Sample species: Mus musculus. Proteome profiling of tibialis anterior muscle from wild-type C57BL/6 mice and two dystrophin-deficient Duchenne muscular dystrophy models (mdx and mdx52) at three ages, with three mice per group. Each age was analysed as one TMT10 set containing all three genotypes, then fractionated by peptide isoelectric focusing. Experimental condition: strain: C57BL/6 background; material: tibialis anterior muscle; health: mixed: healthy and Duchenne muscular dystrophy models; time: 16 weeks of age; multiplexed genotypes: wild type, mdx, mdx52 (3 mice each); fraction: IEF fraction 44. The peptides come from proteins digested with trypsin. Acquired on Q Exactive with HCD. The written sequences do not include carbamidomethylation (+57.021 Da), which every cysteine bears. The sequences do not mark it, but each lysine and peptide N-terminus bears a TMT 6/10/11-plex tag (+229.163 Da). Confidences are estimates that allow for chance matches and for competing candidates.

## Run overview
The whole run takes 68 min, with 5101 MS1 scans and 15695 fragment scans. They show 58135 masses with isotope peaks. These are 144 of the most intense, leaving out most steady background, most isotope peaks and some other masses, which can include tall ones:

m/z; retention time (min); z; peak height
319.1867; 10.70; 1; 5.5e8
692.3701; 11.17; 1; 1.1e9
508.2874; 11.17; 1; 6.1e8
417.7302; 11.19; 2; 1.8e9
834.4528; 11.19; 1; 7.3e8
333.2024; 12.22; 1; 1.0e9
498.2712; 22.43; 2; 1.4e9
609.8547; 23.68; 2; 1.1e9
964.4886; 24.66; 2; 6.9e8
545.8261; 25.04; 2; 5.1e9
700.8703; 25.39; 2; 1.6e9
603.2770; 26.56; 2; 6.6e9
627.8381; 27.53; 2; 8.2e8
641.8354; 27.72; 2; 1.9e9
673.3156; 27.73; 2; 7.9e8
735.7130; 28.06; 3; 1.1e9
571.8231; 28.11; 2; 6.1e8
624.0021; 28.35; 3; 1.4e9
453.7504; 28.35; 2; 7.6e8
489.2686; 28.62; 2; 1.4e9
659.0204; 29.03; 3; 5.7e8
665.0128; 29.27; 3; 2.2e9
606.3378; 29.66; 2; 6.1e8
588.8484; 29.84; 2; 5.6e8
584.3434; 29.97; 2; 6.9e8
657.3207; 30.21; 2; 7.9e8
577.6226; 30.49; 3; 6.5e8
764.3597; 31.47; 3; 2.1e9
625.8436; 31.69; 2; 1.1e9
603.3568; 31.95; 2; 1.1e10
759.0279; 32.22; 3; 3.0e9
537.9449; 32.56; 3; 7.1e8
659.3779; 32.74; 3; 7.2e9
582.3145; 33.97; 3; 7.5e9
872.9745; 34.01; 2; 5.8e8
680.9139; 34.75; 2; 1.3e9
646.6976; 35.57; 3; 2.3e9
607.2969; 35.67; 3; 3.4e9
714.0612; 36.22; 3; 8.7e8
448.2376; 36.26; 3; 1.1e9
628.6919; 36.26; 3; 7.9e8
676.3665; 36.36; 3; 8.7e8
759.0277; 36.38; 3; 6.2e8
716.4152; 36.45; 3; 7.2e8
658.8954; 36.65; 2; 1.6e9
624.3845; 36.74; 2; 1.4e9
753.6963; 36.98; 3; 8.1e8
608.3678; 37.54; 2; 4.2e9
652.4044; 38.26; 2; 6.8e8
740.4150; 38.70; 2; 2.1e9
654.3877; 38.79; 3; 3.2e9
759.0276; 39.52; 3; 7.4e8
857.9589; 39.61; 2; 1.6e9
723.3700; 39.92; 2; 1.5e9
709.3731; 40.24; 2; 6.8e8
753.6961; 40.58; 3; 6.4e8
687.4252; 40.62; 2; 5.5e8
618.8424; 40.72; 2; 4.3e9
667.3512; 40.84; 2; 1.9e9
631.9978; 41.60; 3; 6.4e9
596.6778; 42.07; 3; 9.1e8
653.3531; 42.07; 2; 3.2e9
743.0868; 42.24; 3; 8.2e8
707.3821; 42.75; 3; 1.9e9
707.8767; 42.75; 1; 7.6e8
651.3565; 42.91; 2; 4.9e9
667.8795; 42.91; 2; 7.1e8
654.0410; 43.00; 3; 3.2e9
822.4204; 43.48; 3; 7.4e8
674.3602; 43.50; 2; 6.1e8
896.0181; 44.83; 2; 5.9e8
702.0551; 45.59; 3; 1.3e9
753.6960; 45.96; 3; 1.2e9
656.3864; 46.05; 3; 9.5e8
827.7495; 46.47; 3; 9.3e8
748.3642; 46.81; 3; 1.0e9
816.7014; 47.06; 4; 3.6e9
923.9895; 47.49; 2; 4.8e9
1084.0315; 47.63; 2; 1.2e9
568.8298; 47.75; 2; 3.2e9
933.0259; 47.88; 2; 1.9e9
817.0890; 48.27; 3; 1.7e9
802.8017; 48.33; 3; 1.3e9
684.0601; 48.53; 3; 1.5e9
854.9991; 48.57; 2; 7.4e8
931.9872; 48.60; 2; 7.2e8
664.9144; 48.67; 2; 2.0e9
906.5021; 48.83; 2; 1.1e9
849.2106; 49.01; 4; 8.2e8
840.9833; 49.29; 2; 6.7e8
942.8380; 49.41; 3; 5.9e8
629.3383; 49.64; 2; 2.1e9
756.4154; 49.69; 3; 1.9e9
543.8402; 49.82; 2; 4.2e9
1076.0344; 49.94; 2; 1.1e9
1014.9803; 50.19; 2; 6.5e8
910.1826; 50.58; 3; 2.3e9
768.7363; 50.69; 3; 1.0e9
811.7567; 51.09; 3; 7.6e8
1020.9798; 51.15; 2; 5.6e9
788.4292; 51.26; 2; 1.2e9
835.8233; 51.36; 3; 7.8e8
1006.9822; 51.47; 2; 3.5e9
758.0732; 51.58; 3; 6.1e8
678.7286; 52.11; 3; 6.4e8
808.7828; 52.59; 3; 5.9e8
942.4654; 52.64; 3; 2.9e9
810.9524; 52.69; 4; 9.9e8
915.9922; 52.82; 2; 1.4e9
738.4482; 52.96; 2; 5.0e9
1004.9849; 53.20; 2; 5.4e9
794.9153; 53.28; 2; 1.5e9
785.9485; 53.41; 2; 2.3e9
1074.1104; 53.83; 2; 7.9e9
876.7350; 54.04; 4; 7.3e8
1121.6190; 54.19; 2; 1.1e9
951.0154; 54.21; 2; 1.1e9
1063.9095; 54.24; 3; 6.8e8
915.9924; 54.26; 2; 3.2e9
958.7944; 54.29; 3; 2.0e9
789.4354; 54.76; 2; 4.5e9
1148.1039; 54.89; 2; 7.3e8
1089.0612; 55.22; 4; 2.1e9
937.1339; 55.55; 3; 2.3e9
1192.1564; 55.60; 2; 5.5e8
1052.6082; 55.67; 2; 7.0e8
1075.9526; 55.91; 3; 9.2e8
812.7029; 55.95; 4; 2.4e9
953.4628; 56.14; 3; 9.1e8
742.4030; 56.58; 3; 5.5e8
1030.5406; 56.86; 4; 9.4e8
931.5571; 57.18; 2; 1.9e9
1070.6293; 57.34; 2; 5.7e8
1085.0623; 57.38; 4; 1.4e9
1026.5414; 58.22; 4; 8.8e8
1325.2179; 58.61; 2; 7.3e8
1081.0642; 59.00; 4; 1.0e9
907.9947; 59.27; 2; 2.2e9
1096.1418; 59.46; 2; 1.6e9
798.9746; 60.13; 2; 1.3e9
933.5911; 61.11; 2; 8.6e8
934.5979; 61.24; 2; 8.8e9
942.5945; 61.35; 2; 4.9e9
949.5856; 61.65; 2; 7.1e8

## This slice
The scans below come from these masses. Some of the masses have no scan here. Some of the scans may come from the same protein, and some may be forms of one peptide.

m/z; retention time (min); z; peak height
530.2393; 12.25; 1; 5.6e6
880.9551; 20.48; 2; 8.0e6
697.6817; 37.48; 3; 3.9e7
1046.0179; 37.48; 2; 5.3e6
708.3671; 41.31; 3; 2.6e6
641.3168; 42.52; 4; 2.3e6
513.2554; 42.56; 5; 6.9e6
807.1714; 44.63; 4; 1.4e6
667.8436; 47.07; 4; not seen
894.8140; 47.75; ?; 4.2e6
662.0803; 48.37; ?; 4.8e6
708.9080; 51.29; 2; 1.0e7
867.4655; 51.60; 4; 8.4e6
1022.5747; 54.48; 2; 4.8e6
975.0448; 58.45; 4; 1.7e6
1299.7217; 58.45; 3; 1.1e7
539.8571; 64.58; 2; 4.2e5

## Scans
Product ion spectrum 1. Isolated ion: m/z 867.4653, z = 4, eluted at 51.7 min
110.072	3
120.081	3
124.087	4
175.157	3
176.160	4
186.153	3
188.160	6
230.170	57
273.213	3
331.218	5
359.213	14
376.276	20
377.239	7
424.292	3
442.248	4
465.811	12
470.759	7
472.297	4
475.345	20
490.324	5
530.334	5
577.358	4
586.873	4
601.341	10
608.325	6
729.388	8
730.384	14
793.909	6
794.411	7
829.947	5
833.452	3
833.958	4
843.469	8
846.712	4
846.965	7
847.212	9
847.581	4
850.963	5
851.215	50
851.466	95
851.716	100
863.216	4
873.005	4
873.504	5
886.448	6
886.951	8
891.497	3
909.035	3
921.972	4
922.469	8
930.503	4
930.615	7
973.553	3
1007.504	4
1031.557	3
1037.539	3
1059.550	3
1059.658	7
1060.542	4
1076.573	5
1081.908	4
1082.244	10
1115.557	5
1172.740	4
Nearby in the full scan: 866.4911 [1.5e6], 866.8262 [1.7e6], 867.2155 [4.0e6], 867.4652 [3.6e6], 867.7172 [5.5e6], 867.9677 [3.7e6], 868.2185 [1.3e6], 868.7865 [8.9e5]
Suggested sequence: none found

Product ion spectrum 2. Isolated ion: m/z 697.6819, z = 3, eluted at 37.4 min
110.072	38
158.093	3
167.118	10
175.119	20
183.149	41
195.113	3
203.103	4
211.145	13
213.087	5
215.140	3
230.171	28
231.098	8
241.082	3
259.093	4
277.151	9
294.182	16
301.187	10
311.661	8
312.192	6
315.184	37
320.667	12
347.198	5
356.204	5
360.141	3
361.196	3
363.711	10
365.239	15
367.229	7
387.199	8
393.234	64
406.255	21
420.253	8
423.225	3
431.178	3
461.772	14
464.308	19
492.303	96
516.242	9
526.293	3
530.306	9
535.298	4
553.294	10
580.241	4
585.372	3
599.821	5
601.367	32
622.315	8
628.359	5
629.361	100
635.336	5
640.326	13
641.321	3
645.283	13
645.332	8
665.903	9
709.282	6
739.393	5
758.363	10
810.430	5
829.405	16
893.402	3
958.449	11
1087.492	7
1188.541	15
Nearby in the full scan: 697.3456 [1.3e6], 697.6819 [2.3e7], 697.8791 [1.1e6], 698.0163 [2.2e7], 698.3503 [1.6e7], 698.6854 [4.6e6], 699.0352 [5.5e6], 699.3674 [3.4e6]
Suggested sequence: YVHPLTEEAIEEM[+15.9949]ER
Conf.: 0.99
Lower-ranked matches: nothing close
Labelled peaks:
110.072	38	Imm-H
158.093	3	y1-NH3+
167.118	10	none
175.119	20	y1+
183.149	41	int(PL-CO)
195.113	3	none
203.103	4	int(TE-CO)
211.145	13	int(PL)
213.087	5	int(TE-H2O)
215.140	3	int(LT)
230.171	28	whole tag
231.098	8	int(TE)
241.082	3	int(EE-H2O)
259.093	4	int(EE)
277.151	9	none
294.182	16	int(PLT-H2O)
301.187	10	none
311.661	8	none
312.192	6	int(PLT)
315.184	37	b3++
320.667	12	none
347.198	5	none
356.204	5	none
360.141	3	int(TEE)
361.196	3	none
363.711	10	b4++
365.239	15	a1+
367.229	7	none
387.199	8	y3-CH4SO+
393.234	64	b1+
406.255	21	none
420.253	8	b5++
423.225	3	none
431.178	3	int(TEEA)
461.772	14	b6-H2O++
464.308	19	a2+
492.303	96	b2+
516.242	9	y4-CH4SO+
526.293	3	b7-H2O++
530.306	9	none
535.298	4	b7++
553.294	10	none
580.241	4	y4+
585.372	3	none
599.821	5	b8++
601.367	32	a3+
622.315	8	none
628.359	5	none
629.361	100	b3+
635.336	5	b9++
640.326	13	none
641.321	3	none
645.283	13	y5-CH4SO+
645.332	8	none
665.903	9	none
709.282	6	y5+
739.393	5	none
758.363	10	none
810.430	5	none
829.405	16	y7-CH4SO+
893.402	3	y7+
958.449	11	y8-CH4SO+
1087.492	7	y9-CH4SO+
1188.541	15	y10-CH4SO+

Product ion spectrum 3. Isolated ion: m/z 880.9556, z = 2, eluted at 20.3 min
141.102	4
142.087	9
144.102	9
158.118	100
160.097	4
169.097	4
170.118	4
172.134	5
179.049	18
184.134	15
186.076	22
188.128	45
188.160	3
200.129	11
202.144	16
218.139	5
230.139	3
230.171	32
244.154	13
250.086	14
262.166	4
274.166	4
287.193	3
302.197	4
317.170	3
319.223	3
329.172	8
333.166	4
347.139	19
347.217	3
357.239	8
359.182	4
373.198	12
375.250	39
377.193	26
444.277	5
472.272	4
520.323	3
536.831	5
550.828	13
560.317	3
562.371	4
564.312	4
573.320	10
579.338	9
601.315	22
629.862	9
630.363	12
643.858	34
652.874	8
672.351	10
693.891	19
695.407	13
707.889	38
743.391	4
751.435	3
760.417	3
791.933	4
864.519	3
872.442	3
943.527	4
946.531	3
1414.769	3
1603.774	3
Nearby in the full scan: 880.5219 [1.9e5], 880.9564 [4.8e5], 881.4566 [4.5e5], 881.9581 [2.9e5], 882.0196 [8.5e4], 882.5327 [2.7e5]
Suggested sequence: GGQEAAKGEQPAC
Conf.: 0.99
Lower-ranked matches: nothing close
Labelled peaks:
141.102	4	none
142.087	9	none
144.102	9	none
158.118	100	none
160.097	4	none
169.097	4	none
170.118	4	none
172.134	5	none
179.049	18	y1+
184.134	15	none
186.076	22	none
188.128	45	none
188.160	3	none
200.129	11	none
202.144	16	none
218.139	5	none
230.139	3	none
230.171	32	whole tag
244.154	13	none
250.086	14	y2+
262.166	4	none
274.166	4	none
287.193	3	b1+
302.197	4	none
317.170	3	none
319.223	3	none
329.172	8	none
333.166	4	none
347.139	19	y3+
347.217	3	none
357.239	8	none
359.182	4	none
373.198	12	none
375.250	39	none
377.193	26	none
444.277	5	a3+
472.272	4	b3+
520.323	3	none
536.831	5	none
550.828	13	b7++
560.317	3	none
562.371	4	none
564.312	4	none
573.320	10	a4+
579.338	9	b8++
601.315	22	b4+
629.862	9	none
630.363	12	none
643.858	34	b9++
652.874	8	none
672.351	10	b5+
693.891	19	none
695.407	13	none
707.889	38	b10++
743.391	4	b6+
751.435	3	none
760.417	3	none
791.933	4	b12++
864.519	3	none
872.442	3	prec-NH3++
943.527	4	none
946.531	3	none
1414.769	3	b10+
1603.774	3	none

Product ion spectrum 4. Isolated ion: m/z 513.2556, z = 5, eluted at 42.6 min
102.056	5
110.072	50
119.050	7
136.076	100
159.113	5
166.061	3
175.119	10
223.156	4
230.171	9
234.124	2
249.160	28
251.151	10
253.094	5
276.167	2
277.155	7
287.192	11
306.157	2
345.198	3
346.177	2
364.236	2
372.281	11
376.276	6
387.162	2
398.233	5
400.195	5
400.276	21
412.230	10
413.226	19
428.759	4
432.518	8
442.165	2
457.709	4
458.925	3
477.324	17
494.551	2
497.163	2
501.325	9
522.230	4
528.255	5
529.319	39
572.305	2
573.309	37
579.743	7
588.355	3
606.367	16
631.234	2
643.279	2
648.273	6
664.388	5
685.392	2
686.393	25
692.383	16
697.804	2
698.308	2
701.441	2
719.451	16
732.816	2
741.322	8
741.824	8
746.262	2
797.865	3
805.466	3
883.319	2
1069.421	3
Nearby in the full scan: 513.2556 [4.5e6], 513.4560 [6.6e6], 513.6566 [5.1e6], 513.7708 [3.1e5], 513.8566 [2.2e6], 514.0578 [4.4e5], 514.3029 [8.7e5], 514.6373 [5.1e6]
Suggested sequence: GLEYLYLSVHDEDRDDHTR
Conf.: 0.99
Lower-ranked matches: nothing close
Labelled peaks:
102.056	5	Imm-E
110.072	50	Imm-H
119.050	7	none
136.076	100	Imm-Y
159.113	5	none
166.061	3	none
175.119	10	y1+
223.156	4	none
230.171	9	whole tag
234.124	2	none
249.160	28	int(YL-CO)
251.151	10	none
253.094	5	int(HD)
276.167	2	y2+
277.155	7	int(YL)
287.192	11	b1+
306.157	2	none
345.198	3	none
346.177	2	none
364.236	2	none
372.281	11	a2+
376.276	6	none
387.162	2	int(DRD)
398.233	5	none
400.195	5	y6++
400.276	21	b2+
412.230	10	none
413.226	19	y3+
428.759	4	none
432.518	8	y10+++
442.165	2	none
457.709	4	y7++
458.925	3	none
477.324	17	none
494.551	2	y12+++
497.163	2	int(HDED)
501.325	9	a3+
522.230	4	y8++
528.255	5	y4+
529.319	39	b3+
572.305	2	none
573.309	37	none
579.743	7	y9++
588.355	3	none
606.367	16	none
631.234	2	none
643.279	2	y5+
648.273	6	y10++
664.388	5	a4+
685.392	2	none
686.393	25	none
692.383	16	b4+
697.804	2	y11++
698.308	2	y11++ isotope
701.441	2	none
719.451	16	none
732.816	2	y12-NH3++
741.322	8	y12++
741.824	8	y12++ isotope
746.262	2	none
797.865	3	y13++
805.466	3	b5+
883.319	2	none
1069.421	3	none

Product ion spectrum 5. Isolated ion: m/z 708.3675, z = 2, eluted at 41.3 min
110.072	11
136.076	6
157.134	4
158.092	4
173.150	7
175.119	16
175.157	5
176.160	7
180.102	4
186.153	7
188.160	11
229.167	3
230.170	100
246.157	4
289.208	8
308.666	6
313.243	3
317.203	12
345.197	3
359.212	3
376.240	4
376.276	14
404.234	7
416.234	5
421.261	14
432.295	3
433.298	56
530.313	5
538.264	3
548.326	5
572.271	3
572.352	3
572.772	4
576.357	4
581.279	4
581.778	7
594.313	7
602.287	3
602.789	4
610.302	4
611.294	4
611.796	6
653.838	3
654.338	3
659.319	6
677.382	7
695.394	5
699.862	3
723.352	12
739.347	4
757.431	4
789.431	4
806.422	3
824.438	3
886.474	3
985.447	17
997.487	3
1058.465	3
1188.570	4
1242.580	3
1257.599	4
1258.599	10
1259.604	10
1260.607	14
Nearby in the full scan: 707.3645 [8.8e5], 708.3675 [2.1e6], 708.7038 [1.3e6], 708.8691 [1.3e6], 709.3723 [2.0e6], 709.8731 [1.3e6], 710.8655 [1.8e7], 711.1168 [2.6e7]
Suggested sequence: unidentified

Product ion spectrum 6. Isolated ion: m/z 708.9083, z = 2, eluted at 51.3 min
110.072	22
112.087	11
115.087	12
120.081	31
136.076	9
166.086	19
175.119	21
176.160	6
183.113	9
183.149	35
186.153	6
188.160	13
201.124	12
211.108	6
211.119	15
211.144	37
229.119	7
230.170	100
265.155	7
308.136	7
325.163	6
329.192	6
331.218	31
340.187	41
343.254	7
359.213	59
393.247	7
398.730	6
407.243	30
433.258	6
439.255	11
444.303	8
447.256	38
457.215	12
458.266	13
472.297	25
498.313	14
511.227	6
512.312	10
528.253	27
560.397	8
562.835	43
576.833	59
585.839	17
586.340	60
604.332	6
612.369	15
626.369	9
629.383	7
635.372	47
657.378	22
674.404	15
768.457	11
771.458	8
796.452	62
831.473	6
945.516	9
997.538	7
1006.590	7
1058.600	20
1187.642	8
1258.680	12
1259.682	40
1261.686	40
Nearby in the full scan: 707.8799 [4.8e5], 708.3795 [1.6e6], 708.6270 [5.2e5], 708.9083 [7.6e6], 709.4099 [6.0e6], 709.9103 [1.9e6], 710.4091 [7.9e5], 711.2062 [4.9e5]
Suggested sequence: ELNARPLEVF
Conf.: 0.99
Lower-ranked matches: nothing close
Labelled peaks:
110.072	22	none
112.087	11	Imm-R-NH3
115.087	12	none
120.081	31	Imm-F
136.076	9	none
166.086	19	y1+
175.119	21	none
176.160	6	none
183.113	9	none
183.149	35	int(PL-CO)
186.153	6	none
188.160	13	none
201.124	12	int(EV-CO)
211.108	6	int(EV-H2O)
211.119	15	none
211.144	37	int(PL)
229.119	7	int(EV)
230.170	100	whole tag
265.155	7	y2+
308.136	7	none
325.163	6	none
329.192	6	none
331.218	31	a1+
340.187	41	int(PLE)
343.254	7	none
359.213	59	b1+
393.247	7	none
398.730	6	b5-NH3++
407.243	30	b5++
433.258	6	none
439.255	11	int(PLEV)
444.303	8	a2+
447.256	38	b6-NH3++
457.215	12	none
458.266	13	none
472.297	25	b2+
498.313	14	none
511.227	6	none
512.312	10	b7++
528.253	27	none
560.397	8	none
562.835	43	none
576.833	59	b8++
585.839	17	none
586.340	60	b3+
604.332	6	y5+
612.369	15	none
626.369	9	b9++
629.383	7	a4+
635.372	47	none
657.378	22	b4+
674.404	15	none
768.457	11	none
771.458	8	none
796.452	62	b5-NH3+
831.473	6	y7+
945.516	9	y8+
997.538	7	none
1006.590	7	b7-NH3+
1058.600	20	y9+
1187.642	8	none
1258.680	12	none
1259.682	40	none
1261.686	40	none

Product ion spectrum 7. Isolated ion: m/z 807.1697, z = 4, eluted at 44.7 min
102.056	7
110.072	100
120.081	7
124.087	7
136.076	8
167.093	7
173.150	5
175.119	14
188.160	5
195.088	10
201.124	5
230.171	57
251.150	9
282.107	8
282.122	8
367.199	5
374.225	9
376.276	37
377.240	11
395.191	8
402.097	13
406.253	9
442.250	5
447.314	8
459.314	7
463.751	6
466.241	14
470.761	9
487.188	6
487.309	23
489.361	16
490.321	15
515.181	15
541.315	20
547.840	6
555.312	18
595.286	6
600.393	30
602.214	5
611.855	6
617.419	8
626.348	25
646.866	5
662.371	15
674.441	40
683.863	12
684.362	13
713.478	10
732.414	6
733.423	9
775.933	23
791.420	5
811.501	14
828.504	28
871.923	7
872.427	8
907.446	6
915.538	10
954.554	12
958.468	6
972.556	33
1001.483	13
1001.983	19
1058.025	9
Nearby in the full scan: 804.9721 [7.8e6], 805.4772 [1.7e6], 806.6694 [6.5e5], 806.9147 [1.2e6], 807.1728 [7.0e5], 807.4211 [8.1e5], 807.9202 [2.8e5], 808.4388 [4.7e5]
Suggested sequence: GSIILDSGHLSTASSSDDLKGEEGSFR picked at isotope +2
Conf.: 0.99
Lower-ranked matches: nothing close
Labelled peaks:
102.056	7	Imm-E
110.072	100	Imm-H
120.081	7	Imm-F
124.087	7	none
136.076	8	none
167.093	7	int(GH-CO)
173.150	5	none
175.119	14	y1+
188.160	5	none
195.088	10	int(GH)
201.124	5	int(SI)
230.171	57	whole tag
251.150	9	int(HL)
282.107	8	none
282.122	8	int(SGH)
367.199	5	none
374.225	9	b2+
376.276	37	none
377.240	11	none
395.191	8	none
402.097	13	none
406.253	9	none
442.250	5	none
447.314	8	none
459.314	7	a3+
463.751	6	none
466.241	14	y4+
470.761	9	none
487.188	6	none
487.309	23	b3+
489.361	16	none
490.321	15	none
515.181	15	none
541.315	20	none
547.840	6	none
555.312	18	b9++
595.286	6	y5+
600.393	30	b4+
602.214	5	none
611.855	6	b10++
617.419	8	none
626.348	25	y9++
646.866	5	none
662.371	15	none
674.441	40	none
683.863	12	y10++
684.362	13	y10++ isotope
713.478	10	b5+
732.414	6	b13-H2O++
733.423	9	none
775.933	23	none
791.420	5	none
811.501	14	none
828.504	28	b6+
871.923	7	y14++
872.427	8	y14++ isotope
907.446	6	y15++
915.538	10	b7+
954.554	12	b8-H2O+
958.468	6	none
972.556	33	b8+
1001.483	13	y17++
1001.983	19	y17++ isotope
1058.025	9	y18++

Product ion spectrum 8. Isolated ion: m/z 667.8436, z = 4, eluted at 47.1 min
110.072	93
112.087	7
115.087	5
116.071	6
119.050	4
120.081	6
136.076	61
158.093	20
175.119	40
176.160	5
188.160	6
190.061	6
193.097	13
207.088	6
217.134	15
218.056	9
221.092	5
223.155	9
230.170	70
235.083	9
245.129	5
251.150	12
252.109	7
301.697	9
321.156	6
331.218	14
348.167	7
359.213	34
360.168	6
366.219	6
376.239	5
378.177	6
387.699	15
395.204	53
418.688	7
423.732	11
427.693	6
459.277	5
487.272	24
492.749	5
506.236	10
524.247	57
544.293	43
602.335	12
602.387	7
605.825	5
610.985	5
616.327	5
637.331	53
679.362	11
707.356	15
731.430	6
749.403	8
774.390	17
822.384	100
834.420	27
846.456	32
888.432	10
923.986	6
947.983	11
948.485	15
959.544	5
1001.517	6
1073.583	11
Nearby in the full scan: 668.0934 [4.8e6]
Suggested sequence: EQGYDPFKEDLNHLEGYR
Conf.: 0.99
Lower-ranked matches: nothing close
Labelled peaks:
110.072	93	Imm-H
112.087	7	Imm-R-NH3
115.087	5	none
116.071	6	none
119.050	4	none
120.081	6	Imm-F
136.076	61	Imm-Y
158.093	20	y1-NH3+
175.119	40	y1+
176.160	5	none
188.160	6	none
190.061	6	none
193.097	13	int(GY-CO)
207.088	6	none
217.134	15	int(PF-CO)
218.056	9	none
221.092	5	int(GY)
223.155	9	int(HL-CO)
230.170	70	whole tag
235.083	9	none
245.129	5	int(PF)
251.150	12	int(HL)
252.109	7	int(NH)
301.697	9	none
321.156	6	y2-NH3+
331.218	14	a1+
348.167	7	none
359.213	34	b1+
360.168	6	none
366.219	6	none
376.239	5	none
378.177	6	y3-NH3+
387.699	15	y6++
395.204	53	y3+
418.688	7	none
423.732	11	none
427.693	6	none
459.277	5	a2+
487.272	24	b2+
492.749	5	y8-NH3++
506.236	10	y4-H2O+
524.247	57	y4+
544.293	43	b3+
602.335	12	int(KED)
602.387	7	int(PFK)
605.825	5	none
610.985	5	none
616.327	5	y13+++
637.331	53	y5+
679.362	11	a4+
707.356	15	b4+
731.430	6	int(PFKE)
749.403	8	int(FKED)
774.390	17	y6+
822.384	100	b5+
834.420	27	b10++
846.456	32	int(PFKED)
888.432	10	y7+
923.986	6	y13++
947.983	11	b12++
948.485	15	b12++ isotope
959.544	5	int(PFKEDL)
1001.517	6	y8+
1073.583	11	none

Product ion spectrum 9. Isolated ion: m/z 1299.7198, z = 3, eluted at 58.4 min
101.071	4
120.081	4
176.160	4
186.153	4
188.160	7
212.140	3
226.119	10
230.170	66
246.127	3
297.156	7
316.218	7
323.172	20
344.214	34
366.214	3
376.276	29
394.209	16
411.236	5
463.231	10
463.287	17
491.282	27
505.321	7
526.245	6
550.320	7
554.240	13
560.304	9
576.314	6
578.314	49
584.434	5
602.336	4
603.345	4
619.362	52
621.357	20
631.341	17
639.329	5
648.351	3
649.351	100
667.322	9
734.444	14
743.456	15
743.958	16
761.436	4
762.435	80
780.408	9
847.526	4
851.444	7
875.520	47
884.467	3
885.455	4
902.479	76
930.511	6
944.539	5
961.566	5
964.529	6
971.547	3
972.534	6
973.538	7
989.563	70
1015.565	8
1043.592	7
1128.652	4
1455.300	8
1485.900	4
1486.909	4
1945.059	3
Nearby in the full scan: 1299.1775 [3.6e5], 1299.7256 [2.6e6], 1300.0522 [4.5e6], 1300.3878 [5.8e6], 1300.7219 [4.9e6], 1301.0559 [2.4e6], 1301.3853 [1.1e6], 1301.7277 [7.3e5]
Suggested sequence: NFSAIINPPQACILAIGASEDKLIPADNEK
Conf.: 0.99
Lower-ranked matches: nothing close
Labelled peaks:
101.071	4	Imm-Q
120.081	4	Imm-F
176.160	4	none
186.153	4	none
188.160	7	none
212.140	3	none
226.119	10	int(PQ)
230.170	66	whole tag
246.127	3	none
297.156	7	int(PQA)
316.218	7	a1+
323.172	20	int(PPQ)
344.214	34	b1+
366.214	3	none
376.276	29	y1+
394.209	16	y5-H2O++
411.236	5	none
463.231	10	none
463.287	17	a2+
491.282	27	b2+
505.321	7	y2+
526.245	6	none
550.320	7	a3+
554.240	13	int(PPQAC)
560.304	9	b3-H2O+
576.314	6	none
578.314	49	b3+
584.434	5	int(KLI)
602.336	4	y3-NH3+
603.345	4	none
619.362	52	y3+
621.357	20	a4+
631.341	17	b4-H2O+
639.329	5	none
648.351	3	none
649.351	100	b4+
667.322	9	int(PPQACI)
734.444	14	a5+
743.456	15	y9++
743.958	16	y9++ isotope
761.436	4	none
762.435	80	b5+
780.408	9	none
847.526	4	a6+
851.444	7	none
875.520	47	b6+
884.467	3	y6-H2O+
885.455	4	y6-NH3+
902.479	76	y6+
930.511	6	none
944.539	5	none
961.566	5	a7+
964.529	6	y14-NH3++
971.547	3	b7-H2O+
972.534	6	b7-NH3+
973.538	7	b7-NH3+ isotope
989.563	70	b7+
1015.565	8	y7+
1043.592	7	none
1128.652	4	y8+
1455.300	8	none
1485.900	4	y9+
1486.909	4	y9+ isotope
1945.059	3	y14+

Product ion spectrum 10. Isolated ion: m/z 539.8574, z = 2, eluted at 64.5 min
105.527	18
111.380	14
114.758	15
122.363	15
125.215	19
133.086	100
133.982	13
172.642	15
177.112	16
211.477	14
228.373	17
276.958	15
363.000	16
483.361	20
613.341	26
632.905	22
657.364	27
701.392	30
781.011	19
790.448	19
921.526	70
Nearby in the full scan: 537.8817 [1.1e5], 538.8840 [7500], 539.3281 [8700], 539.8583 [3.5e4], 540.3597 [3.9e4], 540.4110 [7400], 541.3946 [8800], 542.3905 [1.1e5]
Suggested sequence: none found

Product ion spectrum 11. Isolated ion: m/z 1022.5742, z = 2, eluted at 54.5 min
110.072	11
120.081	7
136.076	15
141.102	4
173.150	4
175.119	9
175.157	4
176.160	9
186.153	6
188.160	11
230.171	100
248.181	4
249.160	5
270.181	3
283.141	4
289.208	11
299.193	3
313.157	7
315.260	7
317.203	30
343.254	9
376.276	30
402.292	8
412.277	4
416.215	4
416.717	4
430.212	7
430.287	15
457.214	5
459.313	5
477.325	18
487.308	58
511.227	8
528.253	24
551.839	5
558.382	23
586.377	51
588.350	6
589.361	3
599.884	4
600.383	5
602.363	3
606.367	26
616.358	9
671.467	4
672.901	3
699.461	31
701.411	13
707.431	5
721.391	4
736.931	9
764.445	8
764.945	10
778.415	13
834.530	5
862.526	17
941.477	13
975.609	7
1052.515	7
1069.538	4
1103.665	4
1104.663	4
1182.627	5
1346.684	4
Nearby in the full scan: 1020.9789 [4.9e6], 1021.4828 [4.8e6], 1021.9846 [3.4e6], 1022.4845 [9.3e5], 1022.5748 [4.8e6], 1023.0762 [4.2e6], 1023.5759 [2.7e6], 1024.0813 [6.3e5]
Suggested sequence: SLGVLYLQYGDETK
Conf.: 0.99
Lower-ranked matches: nothing close
Labelled peaks:
110.072	11	none
120.081	7	none
136.076	15	Imm-Y
141.102	4	none
173.150	4	none
175.119	9	none
175.157	4	none
176.160	9	none
186.153	6	none
188.160	11	none
230.171	100	whole tag
248.181	4	none
249.160	5	none
270.181	3	int(LGV)
283.141	4	none
289.208	11	a1+
299.193	3	none
313.157	7	none
315.260	7	none
317.203	30	b1+
343.254	9	none
376.276	30	y1+
402.292	8	a2+
412.277	4	b2-H2O+
416.215	4	none
416.717	4	none
430.212	7	none
430.287	15	b2+
457.214	5	none
459.313	5	a3+
477.325	18	y2+
487.308	58	b3+
511.227	8	none
528.253	24	none
551.839	5	none
558.382	23	a4+
586.377	51	b4+
588.350	6	none
589.361	3	none
599.884	4	none
600.383	5	none
602.363	3	none
606.367	26	y3+
616.358	9	none
671.467	4	a5+
672.901	3	none
699.461	31	b5+
701.411	13	none
707.431	5	none
721.391	4	y4+
736.931	9	none
764.445	8	none
764.945	10	none
778.415	13	y5+
834.530	5	a6+
862.526	17	b6+
941.477	13	y6+
975.609	7	b7+
1052.515	7	y7-NH3+
1069.538	4	y7+
1103.665	4	b8+
1104.663	4	b8+ isotope
1182.627	5	y8+
1346.684	4	none

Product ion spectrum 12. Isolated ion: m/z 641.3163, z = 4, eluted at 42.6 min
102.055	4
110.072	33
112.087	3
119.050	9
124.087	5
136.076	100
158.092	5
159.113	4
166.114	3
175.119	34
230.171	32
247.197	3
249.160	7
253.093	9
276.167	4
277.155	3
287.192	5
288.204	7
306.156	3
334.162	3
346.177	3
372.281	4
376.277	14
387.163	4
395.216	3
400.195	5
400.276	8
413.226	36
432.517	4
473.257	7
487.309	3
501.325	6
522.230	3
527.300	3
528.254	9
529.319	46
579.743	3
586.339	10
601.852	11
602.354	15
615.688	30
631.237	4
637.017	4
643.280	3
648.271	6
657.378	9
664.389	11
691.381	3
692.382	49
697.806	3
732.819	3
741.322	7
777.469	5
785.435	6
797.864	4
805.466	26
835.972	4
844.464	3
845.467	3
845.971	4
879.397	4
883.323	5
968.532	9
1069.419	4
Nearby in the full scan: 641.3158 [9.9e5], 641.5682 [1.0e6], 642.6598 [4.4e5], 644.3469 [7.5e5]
Same neutral mass as scan 4, at another charge and at about the same time. Recurring here: scan 4's y6++, y8++, y9++, y10++, y10+++, y11++, y12++ and y13++.
Suggested sequence: GLEYLYLSVHDEDRDDHTR
Conf.: 0.99
Lower-ranked matches: nothing close
Labelled peaks:
102.055	4	Imm-E
110.072	33	Imm-H
112.087	3	Imm-R-NH3
119.050	9	none
124.087	5	none
136.076	100	Imm-Y
158.092	5	y1-NH3+
159.113	4	none
166.114	3	none
175.119	34	y1+
230.171	32	whole tag
247.197	3	none
249.160	7	int(YL-CO)
253.093	9	int(HD)
276.167	4	y2+
277.155	3	int(YL)
287.192	5	b1+
288.204	7	none
306.156	3	none
334.162	3	none
346.177	3	none
372.281	4	a2+
376.277	14	none
387.163	4	int(DRD)
395.216	3	y3-H2O+
400.195	5	y6++
400.276	8	b2+
413.226	36	y3+
432.517	4	y10+++
473.257	7	none
487.309	3	none
501.325	6	a3+
522.230	3	y8++
527.300	3	none
528.254	9	y4+
529.319	46	b3+
579.743	3	y9++
586.339	10	none
601.852	11	none
602.354	15	none
615.688	30	none
631.237	4	none
637.017	4	none
643.280	3	y5+
648.271	6	y10++
657.378	9	none
664.389	11	a4+
691.381	3	none
692.382	49	b4+
697.806	3	y11++
732.819	3	none
741.322	7	y12++
777.469	5	a5+
785.435	6	none
797.864	4	y13++
805.466	26	b5+
835.972	4	none
844.464	3	none
845.467	3	none
845.971	4	none
879.397	4	y14++
883.323	5	none
968.532	9	b6+
1069.419	4	none

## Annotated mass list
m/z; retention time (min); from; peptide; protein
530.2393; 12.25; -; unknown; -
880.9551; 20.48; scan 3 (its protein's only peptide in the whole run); GGQEAAKGEQPAC; Sbk2 (rests on one peptide)
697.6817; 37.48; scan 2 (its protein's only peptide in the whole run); YVHPLTEEAIEEM[+15.9949]ER; Fech (rests on one peptide)
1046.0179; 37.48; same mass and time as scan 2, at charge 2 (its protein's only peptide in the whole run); YVHPLTEEAIEEM[+15.9949]ER; Fech (rests on one peptide)
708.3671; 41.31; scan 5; unknown; -
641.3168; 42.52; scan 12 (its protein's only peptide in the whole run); GLEYLYLSVHDEDRDDHTR; Dync1li2 (rests on one peptide)
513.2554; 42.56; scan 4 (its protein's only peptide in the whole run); GLEYLYLSVHDEDRDDHTR; Dync1li2 (rests on one peptide)
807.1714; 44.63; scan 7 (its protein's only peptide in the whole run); GSIILDSGHLSTASSSDDLKGEEGSFR picked at isotope +2; Myo18a (rests on one peptide)
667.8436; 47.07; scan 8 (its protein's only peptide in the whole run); EQGYDPFKEDLNHLEGYR; Nudt15 (rests on one peptide)
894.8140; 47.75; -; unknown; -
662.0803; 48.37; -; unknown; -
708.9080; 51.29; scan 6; ELNARPLEVF; Sar1b
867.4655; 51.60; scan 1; unknown; -
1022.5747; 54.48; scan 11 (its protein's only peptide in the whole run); SLGVLYLQYGDETK; Skt (rests on one peptide)
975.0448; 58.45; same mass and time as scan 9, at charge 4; NFSAIINPPQACILAIGASEDKLIPADNEK; Dlat
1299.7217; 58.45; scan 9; NFSAIINPPQACILAIGASEDKLIPADNEK; Dlat
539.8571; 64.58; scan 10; unknown; -